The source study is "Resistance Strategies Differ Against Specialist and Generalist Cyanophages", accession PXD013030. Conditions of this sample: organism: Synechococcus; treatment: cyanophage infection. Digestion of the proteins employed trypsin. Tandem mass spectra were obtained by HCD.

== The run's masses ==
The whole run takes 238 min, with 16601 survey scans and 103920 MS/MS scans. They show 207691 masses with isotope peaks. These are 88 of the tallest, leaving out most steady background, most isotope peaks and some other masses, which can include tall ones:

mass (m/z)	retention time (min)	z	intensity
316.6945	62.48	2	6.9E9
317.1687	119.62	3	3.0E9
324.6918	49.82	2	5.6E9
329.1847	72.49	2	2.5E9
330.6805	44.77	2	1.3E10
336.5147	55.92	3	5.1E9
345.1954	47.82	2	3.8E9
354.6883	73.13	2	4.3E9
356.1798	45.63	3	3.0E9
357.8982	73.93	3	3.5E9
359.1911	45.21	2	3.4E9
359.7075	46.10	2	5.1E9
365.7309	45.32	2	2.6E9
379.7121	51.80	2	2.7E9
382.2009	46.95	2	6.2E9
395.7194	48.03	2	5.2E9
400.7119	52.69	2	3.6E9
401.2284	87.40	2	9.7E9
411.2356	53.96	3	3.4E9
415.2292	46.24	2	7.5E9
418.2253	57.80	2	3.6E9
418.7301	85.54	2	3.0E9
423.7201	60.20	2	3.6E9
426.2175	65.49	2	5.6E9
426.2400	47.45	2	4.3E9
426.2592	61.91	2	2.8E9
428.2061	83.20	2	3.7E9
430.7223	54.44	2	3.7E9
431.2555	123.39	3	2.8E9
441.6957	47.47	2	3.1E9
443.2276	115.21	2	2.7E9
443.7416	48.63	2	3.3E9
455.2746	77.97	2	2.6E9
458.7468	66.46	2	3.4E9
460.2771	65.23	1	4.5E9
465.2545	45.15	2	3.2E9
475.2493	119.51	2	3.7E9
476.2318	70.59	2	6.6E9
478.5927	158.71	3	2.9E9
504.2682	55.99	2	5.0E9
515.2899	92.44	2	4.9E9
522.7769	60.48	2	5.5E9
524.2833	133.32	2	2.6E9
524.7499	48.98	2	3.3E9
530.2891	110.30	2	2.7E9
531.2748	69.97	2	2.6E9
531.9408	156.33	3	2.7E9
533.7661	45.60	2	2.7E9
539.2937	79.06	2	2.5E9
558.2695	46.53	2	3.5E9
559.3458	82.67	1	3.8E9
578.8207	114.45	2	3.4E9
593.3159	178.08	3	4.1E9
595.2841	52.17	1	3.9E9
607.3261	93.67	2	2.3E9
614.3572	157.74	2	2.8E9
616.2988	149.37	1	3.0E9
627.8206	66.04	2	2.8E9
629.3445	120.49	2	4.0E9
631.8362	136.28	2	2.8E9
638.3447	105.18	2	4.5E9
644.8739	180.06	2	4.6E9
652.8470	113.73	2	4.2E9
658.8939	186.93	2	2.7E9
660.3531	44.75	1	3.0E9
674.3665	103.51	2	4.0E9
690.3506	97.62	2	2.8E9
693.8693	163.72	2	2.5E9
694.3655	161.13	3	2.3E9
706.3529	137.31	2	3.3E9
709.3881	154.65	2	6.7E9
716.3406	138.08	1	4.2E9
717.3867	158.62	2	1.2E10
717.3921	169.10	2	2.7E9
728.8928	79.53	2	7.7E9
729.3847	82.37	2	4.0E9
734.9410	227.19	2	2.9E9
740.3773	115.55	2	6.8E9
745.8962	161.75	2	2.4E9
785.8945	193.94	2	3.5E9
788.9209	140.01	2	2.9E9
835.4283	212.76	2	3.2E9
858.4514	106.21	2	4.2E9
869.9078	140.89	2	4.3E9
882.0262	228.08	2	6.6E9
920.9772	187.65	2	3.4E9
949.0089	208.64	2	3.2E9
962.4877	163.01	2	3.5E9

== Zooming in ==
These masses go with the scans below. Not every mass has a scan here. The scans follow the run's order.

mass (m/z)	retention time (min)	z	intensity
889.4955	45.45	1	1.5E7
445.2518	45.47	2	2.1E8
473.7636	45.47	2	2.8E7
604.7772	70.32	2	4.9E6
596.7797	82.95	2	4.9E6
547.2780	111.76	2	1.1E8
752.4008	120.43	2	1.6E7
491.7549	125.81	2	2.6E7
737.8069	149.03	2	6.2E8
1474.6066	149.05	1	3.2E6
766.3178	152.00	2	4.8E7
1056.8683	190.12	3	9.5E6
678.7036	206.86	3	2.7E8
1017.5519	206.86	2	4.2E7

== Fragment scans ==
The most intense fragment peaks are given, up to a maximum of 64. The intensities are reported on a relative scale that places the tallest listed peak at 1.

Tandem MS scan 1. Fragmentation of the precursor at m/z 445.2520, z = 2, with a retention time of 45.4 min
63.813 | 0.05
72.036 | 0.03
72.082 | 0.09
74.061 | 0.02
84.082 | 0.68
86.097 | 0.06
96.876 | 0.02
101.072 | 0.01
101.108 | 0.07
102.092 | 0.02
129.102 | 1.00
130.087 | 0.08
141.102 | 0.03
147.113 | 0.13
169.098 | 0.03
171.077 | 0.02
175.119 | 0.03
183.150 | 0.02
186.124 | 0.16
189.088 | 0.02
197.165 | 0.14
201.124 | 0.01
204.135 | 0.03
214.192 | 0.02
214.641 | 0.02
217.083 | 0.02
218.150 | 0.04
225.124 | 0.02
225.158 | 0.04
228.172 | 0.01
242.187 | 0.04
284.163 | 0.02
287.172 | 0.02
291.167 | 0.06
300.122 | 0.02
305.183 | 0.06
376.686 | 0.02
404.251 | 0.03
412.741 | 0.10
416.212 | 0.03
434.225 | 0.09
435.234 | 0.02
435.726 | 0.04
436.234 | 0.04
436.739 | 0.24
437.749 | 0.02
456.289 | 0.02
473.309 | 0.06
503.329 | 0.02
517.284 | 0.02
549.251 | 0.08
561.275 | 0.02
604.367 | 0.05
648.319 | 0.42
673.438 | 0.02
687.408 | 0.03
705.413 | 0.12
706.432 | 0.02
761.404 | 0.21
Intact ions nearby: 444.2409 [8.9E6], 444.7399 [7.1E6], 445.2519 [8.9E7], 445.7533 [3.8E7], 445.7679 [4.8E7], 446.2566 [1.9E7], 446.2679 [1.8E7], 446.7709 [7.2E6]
Rank 1: KIVDESAK (near certain)
Interpreted peaks: y1 at 147.113, y2 at 218.150, y3 at 305.183, y4 at 434.225, y5 at 549.251, y6 at 648.319, y7 at 761.404, b2 at 242.187, y1-H2O at 129.102, y1-NH3 at 130.087, y2-NH3 at 201.124, y3-H2O at 287.172, y4-H2O at 416.212, b2-NH3 at 225.158, b5-H2O(2+) at 284.163, a1 at 101.108, a2 at 214.192, p-NH3(2+) at 436.739, immonium V at 72.082, immonium K-NH3 at 84.082, immonium L/I at 86.097
Likely also present: GKTTVISGK/2 at m/z 445.77, with b2 at 186.124, y2 at 204.135, y3 at 291.167, y4 at 404.251, y6 at 604.367, b7 at 687.408, y7 at 705.413

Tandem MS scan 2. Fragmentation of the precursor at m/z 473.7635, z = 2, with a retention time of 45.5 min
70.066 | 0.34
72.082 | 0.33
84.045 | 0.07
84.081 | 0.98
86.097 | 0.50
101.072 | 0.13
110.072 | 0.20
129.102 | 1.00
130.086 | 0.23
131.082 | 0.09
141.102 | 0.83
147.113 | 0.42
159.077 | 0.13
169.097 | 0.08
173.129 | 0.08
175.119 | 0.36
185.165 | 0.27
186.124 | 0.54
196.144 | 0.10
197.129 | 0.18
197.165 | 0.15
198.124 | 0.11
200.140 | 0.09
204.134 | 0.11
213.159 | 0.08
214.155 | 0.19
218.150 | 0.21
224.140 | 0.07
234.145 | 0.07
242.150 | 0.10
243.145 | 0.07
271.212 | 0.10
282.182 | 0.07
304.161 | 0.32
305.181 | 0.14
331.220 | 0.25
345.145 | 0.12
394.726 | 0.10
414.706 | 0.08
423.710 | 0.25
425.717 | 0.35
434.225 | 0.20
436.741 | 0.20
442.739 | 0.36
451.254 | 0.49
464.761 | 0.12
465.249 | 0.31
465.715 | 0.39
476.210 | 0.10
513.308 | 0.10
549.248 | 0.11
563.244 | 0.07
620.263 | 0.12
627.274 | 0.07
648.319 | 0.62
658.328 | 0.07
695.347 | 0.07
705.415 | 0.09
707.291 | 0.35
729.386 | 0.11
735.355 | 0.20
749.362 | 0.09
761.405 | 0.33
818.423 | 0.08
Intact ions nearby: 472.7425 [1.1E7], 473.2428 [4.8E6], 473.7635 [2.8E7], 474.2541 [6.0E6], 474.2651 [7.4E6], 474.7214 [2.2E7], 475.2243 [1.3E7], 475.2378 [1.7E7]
Against scan 1, this peptide measures about 57.02 Da heavier. Shared peaks include scan 1's y1, y2, y3, y4, y5, y6 and y7.
Rank 1: (+57.02)-KIVDESAK (toss-up); else K(+57.02)IVDESAK (long shot)
These differ only in where the modification sits.
Interpreted peaks for the first candidate: y1 at 147.113, y2 at 218.150, y3 at 305.181, y4 at 434.225, y5 at 549.248, y6 at 648.319, y7 at 761.405, b1 at 186.124, b4 at 513.308, y1-H2O at 129.102, y1-NH3 at 130.086, y2-H2O at 200.140, b2-NH3 at 282.182, a2 at 271.212, p-H2O(2+) at 464.761, p-NH3(2+) at 465.249, immonium V at 72.082, immonium E-H2O at 84.045, immonium K-NH3 at 84.081, immonium L/I at 86.097

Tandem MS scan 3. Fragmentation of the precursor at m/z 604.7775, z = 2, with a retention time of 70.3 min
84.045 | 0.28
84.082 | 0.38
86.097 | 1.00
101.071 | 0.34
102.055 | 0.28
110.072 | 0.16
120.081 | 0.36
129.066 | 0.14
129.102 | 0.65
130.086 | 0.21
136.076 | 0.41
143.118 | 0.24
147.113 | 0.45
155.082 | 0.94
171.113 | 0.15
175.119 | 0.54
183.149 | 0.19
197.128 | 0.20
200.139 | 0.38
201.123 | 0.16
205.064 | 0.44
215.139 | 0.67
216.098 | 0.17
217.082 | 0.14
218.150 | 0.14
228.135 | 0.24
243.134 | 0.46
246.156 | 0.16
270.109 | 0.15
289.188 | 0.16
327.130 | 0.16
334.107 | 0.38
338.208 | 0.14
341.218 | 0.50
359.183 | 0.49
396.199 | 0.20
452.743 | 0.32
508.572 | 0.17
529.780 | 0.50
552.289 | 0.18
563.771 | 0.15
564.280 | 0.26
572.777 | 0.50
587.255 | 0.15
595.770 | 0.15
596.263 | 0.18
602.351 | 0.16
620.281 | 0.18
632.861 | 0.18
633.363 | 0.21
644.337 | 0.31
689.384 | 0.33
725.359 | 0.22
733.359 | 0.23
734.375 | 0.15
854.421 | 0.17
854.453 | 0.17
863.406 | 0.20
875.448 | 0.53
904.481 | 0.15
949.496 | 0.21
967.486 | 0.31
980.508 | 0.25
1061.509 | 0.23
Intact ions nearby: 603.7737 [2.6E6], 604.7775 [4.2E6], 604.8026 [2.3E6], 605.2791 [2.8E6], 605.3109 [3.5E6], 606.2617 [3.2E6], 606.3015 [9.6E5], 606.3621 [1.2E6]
Rank 1: M(+15.99)GEGESALEAAK (near certain)
Interpreted peaks: y1 at 147.113, y2 at 218.150, y3 at 289.188, y6 at 602.351, y7 at 689.384, y9 at 875.448, y11 at 1061.509, b2 at 205.064, b3 at 334.107, y1-H2O at 129.102, y1-NH3 at 130.086, y2-H2O at 200.139, y2-NH3 at 201.123, b3-CH4SO at 270.109, b4-CH4SO at 327.130, p-CH4SO(2+) at 572.777, p-H2O(2+) at 595.770, p-NH3(2+) at 596.263, immonium E-H2O at 84.045, immonium K-NH3 at 84.082, immonium L/I at 86.097, immonium E at 102.055

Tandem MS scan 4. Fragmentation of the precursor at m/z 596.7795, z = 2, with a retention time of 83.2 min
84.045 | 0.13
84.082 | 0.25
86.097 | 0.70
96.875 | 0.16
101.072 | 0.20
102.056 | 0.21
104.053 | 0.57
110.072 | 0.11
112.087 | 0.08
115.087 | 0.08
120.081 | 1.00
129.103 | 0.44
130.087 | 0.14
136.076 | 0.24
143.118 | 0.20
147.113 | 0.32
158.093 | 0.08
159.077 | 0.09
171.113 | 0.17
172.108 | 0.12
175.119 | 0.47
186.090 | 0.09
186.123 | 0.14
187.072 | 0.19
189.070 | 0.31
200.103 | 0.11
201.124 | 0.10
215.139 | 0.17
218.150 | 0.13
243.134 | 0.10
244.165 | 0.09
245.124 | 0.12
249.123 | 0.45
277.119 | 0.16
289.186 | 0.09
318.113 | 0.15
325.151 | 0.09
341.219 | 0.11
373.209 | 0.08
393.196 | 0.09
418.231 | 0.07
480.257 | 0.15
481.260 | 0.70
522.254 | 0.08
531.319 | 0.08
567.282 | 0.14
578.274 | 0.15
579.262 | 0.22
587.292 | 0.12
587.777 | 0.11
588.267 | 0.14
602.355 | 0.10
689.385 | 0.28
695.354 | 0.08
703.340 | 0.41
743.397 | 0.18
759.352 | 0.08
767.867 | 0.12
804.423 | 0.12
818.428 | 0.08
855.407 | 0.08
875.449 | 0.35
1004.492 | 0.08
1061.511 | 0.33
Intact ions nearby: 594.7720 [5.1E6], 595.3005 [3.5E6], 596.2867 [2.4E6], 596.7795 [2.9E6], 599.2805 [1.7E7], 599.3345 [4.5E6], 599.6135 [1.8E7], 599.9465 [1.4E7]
Compared with scan 3, this peptide measures about 16.00 Da lighter. The peaks in common include scan 3's y1, y2, y3, y6, y7, y9 and y11. Moved by the same mass: scan 3's b2 to 189.070, b3 to 318.113.
Rank 1: MGEGESALEAAK (near certain)
Interpreted peaks: y1 at 147.113, y2 at 218.150, y3 at 289.186, y4 at 418.231, y5 at 531.319, y6 at 602.355, y7 at 689.385, y8 at 818.428, y9 at 875.449, y10 at 1004.492, y11 at 1061.511, b2 at 189.070, b3 at 318.113, y1-H2O at 129.103, y1-NH3 at 130.087, y2-NH3 at 201.124, y11-H2O(2+) at 522.254, p-H2O(2+) at 587.777, p-NH3(2+) at 588.267, immonium E-H2O at 84.045, immonium K-NH3 at 84.082, immonium L/I at 86.097, immonium E at 102.056, immonium M at 104.053

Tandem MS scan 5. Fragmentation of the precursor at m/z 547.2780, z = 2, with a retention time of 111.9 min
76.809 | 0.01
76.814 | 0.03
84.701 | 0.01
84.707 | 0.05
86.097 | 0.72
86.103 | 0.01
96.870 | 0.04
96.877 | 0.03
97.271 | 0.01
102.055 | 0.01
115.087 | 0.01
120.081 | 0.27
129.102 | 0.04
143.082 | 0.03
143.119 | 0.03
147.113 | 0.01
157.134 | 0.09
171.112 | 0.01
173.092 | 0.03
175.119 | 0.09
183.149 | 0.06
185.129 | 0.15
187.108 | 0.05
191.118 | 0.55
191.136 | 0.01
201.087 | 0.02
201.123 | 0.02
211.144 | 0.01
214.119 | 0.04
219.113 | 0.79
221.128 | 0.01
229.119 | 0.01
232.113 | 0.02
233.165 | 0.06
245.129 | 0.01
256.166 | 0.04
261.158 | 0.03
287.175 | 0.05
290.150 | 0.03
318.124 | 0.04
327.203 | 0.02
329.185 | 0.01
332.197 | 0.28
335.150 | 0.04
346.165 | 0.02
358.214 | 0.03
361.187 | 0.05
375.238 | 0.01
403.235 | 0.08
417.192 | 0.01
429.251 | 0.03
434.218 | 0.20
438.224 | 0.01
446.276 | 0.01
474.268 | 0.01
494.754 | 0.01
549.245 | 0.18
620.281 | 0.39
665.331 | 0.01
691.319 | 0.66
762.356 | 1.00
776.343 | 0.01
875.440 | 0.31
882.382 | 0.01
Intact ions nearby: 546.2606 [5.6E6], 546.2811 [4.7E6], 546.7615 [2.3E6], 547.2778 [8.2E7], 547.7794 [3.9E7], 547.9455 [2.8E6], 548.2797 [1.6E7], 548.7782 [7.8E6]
Rank 1: AFIAAADVC(+57.02)R (near certain)
Interpreted peaks: y1 at 175.119, y2 at 335.150, y3 at 434.218, y4 at 549.245, y5 at 620.281, y6 at 691.319, y6(2+) at 346.165, y7 at 762.356, y8 at 875.440, y8(2+) at 438.224, b2 at 219.113, b3 at 332.197, b4 at 403.235, b5 at 474.268, y2-NH3 at 318.124, y3-NH3 at 417.192, a2 at 191.118, a4 at 375.238, a5 at 446.276, internal-AA-CO at 115.087, internal-AA at 143.082, internal-IA-CO at 157.134, internal-IA at 185.129, internal-AAA at 214.119, internal-FI-CO at 233.165, internal-IAA at 256.166, internal-FI at 261.158, internal-IAAA at 327.203, immonium L/I at 86.097, immonium F at 120.081

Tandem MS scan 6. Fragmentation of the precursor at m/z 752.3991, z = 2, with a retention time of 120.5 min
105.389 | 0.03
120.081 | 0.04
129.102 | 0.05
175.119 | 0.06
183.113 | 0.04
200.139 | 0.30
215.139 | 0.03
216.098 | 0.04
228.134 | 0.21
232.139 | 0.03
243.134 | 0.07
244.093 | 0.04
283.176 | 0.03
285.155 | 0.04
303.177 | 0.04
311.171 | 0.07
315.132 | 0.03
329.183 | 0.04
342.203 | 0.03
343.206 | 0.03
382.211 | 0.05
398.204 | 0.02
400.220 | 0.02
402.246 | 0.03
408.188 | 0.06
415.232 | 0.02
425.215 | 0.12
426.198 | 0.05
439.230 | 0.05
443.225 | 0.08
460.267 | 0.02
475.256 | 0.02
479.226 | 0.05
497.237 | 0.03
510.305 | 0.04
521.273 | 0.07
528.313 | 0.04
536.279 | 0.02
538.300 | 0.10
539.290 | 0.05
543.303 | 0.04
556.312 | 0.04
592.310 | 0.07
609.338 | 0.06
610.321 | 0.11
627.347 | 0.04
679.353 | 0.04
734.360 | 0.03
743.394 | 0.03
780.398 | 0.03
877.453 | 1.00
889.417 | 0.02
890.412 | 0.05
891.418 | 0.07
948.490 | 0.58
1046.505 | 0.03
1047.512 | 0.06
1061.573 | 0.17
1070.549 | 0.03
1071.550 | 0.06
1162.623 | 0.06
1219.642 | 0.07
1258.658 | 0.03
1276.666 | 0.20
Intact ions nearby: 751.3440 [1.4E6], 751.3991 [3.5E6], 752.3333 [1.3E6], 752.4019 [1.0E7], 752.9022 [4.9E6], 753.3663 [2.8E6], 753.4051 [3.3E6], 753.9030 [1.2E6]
Rank 1: NLGGTIAPTGGYVAGR (near certain)
Interpreted peaks: y1 at 175.119, y2 at 232.139, y3 at 303.177, y4 at 402.246, y7 at 679.353, y8 at 780.398, y9 at 877.453, y9(2+) at 439.230, y10 at 948.490, y11 at 1061.573, y12 at 1162.623, y13 at 1219.642, y13(2+) at 610.321, y14 at 1276.666, b2 at 228.134, b3 at 285.155, b5 at 443.225, b6 at 556.312, b7 at 627.347, y14-H2O at 1258.658, b5-H2O at 425.215, b5-NH3 at 426.198, b6-H2O at 538.300, b7-H2O at 609.338, a2 at 200.139, a5 at 415.232, a6 at 528.313, p-H2O(2+) at 743.394, internal-TI at 215.139, internal-GGT at 216.098, internal-LGGT at 329.183

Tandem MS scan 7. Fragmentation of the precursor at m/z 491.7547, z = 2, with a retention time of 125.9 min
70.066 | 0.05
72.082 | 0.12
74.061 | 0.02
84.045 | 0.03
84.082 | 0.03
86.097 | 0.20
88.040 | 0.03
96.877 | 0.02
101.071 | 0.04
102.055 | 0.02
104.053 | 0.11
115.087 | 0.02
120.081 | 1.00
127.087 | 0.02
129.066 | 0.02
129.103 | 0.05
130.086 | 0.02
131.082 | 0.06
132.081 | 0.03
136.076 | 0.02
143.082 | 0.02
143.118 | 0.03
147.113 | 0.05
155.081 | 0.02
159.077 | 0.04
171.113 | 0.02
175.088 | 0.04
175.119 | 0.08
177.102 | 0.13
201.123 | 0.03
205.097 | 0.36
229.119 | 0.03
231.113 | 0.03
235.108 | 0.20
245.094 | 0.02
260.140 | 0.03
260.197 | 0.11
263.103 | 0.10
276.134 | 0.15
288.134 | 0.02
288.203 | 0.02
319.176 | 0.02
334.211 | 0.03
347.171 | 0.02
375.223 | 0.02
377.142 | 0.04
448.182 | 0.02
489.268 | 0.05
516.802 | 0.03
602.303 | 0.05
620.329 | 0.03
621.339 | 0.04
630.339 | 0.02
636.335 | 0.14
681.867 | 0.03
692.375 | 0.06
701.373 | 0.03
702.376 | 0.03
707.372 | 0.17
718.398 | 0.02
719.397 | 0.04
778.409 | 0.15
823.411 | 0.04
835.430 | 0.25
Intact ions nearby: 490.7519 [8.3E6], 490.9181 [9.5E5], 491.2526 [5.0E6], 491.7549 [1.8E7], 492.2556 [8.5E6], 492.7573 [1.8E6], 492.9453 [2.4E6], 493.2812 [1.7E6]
Rank 1: FGAAFNDLK (near certain)
Interpreted peaks: y1 at 147.113, y2 at 260.197, y3 at 375.223, y4 at 489.268, y5 at 636.335, y6 at 707.372, y7 at 778.409, y8 at 835.430, b2 at 205.097, b3 at 276.134, b4 at 347.171, y1-H2O at 129.103, y1-NH3 at 130.086, a2 at 177.102, a4 at 319.176, internal-GA-CO at 101.071, internal-AA-CO at 115.087, internal-GA at 129.066, internal-AA at 143.082, internal-DL-CO at 201.123, internal-DL at 229.119, internal-FND at 377.142, internal-AFND at 448.182, immonium K-NH3 at 84.082, immonium L/I at 86.097, immonium D at 88.040, immonium F at 120.081

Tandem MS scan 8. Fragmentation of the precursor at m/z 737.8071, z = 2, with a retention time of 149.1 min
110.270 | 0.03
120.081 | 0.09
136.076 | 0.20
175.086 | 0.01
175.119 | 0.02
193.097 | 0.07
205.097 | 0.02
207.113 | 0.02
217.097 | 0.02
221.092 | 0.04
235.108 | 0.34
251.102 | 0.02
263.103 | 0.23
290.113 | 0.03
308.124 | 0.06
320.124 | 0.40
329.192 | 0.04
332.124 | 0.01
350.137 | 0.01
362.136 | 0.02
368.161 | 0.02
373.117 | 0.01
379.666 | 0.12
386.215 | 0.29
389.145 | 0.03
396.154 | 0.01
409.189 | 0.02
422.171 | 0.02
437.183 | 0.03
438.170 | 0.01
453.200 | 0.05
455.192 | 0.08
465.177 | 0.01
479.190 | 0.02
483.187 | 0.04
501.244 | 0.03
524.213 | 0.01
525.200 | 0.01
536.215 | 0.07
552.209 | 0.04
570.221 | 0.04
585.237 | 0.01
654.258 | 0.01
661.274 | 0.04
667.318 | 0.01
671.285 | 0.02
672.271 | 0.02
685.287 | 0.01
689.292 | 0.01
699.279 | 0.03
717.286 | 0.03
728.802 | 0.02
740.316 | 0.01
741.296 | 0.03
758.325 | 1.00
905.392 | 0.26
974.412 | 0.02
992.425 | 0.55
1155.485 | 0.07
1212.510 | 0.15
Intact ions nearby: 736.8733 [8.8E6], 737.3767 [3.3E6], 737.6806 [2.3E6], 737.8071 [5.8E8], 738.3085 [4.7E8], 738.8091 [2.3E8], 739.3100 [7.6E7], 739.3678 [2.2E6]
Rank 1: DFGYSFPC(+57.02)DGPGR (near certain)
Interpreted peaks: y1 at 175.119, y3 at 329.192, y4 at 386.215, y5 at 501.244, y6 at 661.274, y7 at 758.325, y7(2+) at 379.666, y8 at 905.392, y8(2+) at 453.200, y9 at 992.425, y10 at 1155.485, y11 at 1212.510, b2 at 263.103, b3 at 320.124, b4 at 483.187, b5 at 570.221, b6 at 717.286, y7-H2O at 740.316, y7-NH3 at 741.296, y9-H2O at 974.412, y12-H2O(2+) at 671.285, b4-H2O at 465.177, b5-H2O at 552.209, b6-H2O at 699.279, a2 at 235.108, a4 at 455.192, a6 at 689.292, p-H2O(2+) at 728.802, internal-GY-CO at 193.097, internal-FG at 205.097, internal-GY at 221.092, internal-YS at 251.102, internal-GYS-H2O at 290.113, internal-GYS at 308.124, internal-FGY at 368.161, internal-PC(+57.02)D at 373.117, immonium F at 120.081, immonium Y at 136.076

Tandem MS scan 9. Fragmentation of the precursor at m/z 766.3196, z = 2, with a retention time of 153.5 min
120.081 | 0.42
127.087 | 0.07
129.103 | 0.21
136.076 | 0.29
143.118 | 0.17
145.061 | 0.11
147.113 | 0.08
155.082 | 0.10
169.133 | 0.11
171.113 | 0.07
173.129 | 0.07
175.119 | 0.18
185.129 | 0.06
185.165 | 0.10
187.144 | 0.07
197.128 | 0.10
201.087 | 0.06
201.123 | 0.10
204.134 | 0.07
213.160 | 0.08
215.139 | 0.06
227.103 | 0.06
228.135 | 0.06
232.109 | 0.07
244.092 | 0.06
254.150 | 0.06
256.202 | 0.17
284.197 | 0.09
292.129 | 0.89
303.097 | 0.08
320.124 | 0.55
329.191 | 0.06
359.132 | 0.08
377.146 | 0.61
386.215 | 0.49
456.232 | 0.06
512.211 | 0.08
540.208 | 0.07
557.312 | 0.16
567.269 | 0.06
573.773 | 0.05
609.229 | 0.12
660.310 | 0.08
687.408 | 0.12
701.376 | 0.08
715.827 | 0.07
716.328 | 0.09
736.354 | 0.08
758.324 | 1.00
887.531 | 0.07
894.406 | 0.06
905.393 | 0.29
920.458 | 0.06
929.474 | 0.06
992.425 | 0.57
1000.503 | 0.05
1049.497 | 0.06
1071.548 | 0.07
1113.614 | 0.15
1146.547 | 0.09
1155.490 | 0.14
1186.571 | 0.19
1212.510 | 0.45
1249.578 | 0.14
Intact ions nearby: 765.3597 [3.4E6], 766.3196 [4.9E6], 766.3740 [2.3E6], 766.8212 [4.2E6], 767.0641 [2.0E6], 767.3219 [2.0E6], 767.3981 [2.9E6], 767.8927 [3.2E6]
Relative to scan 8, this peptide measures about 57.03 Da heavier. Recurring here: scan 8's y1, y3, y4, y7, y8, y9, y10 and y11. Shifted by that mass: scan 8's b2 to 320.124, b3 to 377.146, b4 to 540.208.
Rank 1: (+57.02)-DFGYSFPC(+57.02)DGPGR (toss-up); else D(+57.02)FGYSFPC(+57.02)DGPGR (long shot)
These differ only in where the modification sits.
Interpreted peaks for the first candidate: y1 at 175.119, y3 at 329.191, y4 at 386.215, y7 at 758.324, y8 at 905.393, y9 at 992.425, y10 at 1155.490, y11 at 1212.510, b2 at 320.124, b3 at 377.146, b4 at 540.208, b3-H2O at 359.132, b5-H2O at 609.229, a1 at 145.061, a2 at 292.129, a4 at 512.211, internal-GP-CO at 127.087, internal-GP at 155.082, immonium F at 120.081, immonium Y at 136.076

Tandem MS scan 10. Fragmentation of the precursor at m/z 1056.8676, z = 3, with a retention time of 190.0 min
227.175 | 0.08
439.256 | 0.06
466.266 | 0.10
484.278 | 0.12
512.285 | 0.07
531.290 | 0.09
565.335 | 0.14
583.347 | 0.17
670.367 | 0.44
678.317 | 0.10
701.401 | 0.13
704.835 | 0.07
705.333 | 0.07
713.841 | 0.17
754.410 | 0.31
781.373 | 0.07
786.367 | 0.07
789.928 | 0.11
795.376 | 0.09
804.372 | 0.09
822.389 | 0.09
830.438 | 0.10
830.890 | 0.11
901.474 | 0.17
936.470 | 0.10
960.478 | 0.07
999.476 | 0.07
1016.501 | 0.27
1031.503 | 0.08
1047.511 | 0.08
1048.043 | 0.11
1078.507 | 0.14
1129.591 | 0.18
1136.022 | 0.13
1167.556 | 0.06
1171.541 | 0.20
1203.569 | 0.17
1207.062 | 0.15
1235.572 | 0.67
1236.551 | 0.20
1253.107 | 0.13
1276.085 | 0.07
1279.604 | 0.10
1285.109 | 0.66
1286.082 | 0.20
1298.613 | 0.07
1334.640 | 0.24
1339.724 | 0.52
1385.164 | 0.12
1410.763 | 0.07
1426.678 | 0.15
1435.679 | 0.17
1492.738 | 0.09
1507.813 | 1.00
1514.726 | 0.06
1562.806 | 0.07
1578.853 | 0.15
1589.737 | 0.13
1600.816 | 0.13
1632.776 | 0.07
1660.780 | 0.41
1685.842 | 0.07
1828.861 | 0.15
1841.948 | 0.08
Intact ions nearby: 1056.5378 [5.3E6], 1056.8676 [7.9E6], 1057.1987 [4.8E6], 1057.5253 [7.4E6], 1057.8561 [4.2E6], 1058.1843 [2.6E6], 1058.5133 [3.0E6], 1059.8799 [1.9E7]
Rank 1: LLEGDRGPNTGGMGAYAPAPLLDAEGLEQVR via the M+1 peak (near certain)
Interpreted peaks: y4 at 531.290, y6 at 701.401, y7 at 830.438, y8 at 901.474, y9 at 1016.501, y10 at 1129.591, y12 at 1339.724, y12(2+) at 670.367, y13 at 1410.763, y14 at 1507.813, y14(2+) at 754.410, y15 at 1578.853, y15(2+) at 789.928, b2 at 227.175, b13 at 1298.613, b14(2+) at 678.317, b15 at 1426.678, b15(2+) at 713.841, b16 at 1589.737, b16(2+) at 795.376, b17 at 1660.780, b17(2+) at 830.890, b19 at 1828.861, y9-NH3 at 999.476, b15-H2O(2+) at 704.835, b15-NH3(2+) at 705.333, b16-H2O(2+) at 786.367, b17-NH3(2+) at 822.389, a17 at 1632.776, internal-PLLD at 439.256

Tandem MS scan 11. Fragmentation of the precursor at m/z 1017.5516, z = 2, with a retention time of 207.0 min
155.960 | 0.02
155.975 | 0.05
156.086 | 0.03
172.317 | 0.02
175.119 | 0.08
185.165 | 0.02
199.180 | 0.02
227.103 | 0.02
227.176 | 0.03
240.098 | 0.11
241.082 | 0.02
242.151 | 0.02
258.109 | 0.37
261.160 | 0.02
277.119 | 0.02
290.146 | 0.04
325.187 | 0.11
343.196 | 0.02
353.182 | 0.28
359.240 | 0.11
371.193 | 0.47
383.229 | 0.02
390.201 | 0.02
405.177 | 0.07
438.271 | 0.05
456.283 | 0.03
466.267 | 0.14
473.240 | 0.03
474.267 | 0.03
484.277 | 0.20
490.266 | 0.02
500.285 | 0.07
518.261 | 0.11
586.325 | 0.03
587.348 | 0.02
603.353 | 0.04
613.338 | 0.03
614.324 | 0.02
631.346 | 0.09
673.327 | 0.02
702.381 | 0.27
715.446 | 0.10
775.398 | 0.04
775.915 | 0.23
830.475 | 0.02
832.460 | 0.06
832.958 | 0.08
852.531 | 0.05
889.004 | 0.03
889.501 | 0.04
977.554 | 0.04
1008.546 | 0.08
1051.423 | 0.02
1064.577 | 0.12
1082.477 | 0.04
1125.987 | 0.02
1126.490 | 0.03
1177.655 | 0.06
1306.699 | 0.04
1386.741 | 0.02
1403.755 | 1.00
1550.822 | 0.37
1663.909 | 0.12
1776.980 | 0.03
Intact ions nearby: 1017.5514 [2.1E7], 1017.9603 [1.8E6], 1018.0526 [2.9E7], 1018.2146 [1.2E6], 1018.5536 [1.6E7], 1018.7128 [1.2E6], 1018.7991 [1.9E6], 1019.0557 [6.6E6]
Rank 1: EQIIFPEISFDKIDAIR (near certain)
Interpreted peaks: y1 at 175.119, y3 at 359.240, y4 at 474.267, y5 at 587.348, y6 at 715.446, y7 at 830.475, y9 at 1064.577, y10 at 1177.655, y11 at 1306.699, y12 at 1403.755, y12(2+) at 702.381, y13 at 1550.822, y13(2+) at 775.915, y14 at 1663.909, y14(2+) at 832.460, y15 at 1776.980, y15(2+) at 889.004, b2 at 258.109, b3 at 371.193, b4 at 484.277, b5 at 631.346, b2-H2O at 240.098, b2-NH3 at 241.082, b3-H2O at 353.182, b4-H2O at 466.267, b5-H2O at 613.338, b5-NH3 at 614.324, a3 at 343.196, a4 at 456.283, a5 at 603.353, p-H2O(2+) at 1008.546, internal-II-CO at 199.180, internal-PE at 227.103, internal-II at 227.176, internal-QI at 242.151, internal-IF at 261.160, y14(2+) isotope at 832.958, y15(2+) isotope at 889.501

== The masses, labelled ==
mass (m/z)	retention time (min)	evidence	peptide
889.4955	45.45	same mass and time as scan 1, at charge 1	KIVDESAK
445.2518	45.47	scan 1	KIVDESAK
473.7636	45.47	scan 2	(+57.02)-KIVDESAK (site uncertain)
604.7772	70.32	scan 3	M(+15.99)GEGESALEAAK
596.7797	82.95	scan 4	MGEGESALEAAK
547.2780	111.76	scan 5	AFIAAADVC(+57.02)R
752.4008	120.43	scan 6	NLGGTIAPTGGYVAGR
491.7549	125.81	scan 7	FGAAFNDLK
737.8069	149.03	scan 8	DFGYSFPC(+57.02)DGPGR
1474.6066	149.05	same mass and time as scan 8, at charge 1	DFGYSFPC(+57.02)DGPGR
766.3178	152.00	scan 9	(+57.02)-DFGYSFPC(+57.02)DGPGR (uncertain)
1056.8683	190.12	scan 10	LLEGDRGPNTGGMGAYAPAPLLDAEGLEQVR via the M+1 peak
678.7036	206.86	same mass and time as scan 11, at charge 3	EQIIFPEISFDKIDAIR
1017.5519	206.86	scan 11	EQIIFPEISFDKIDAIR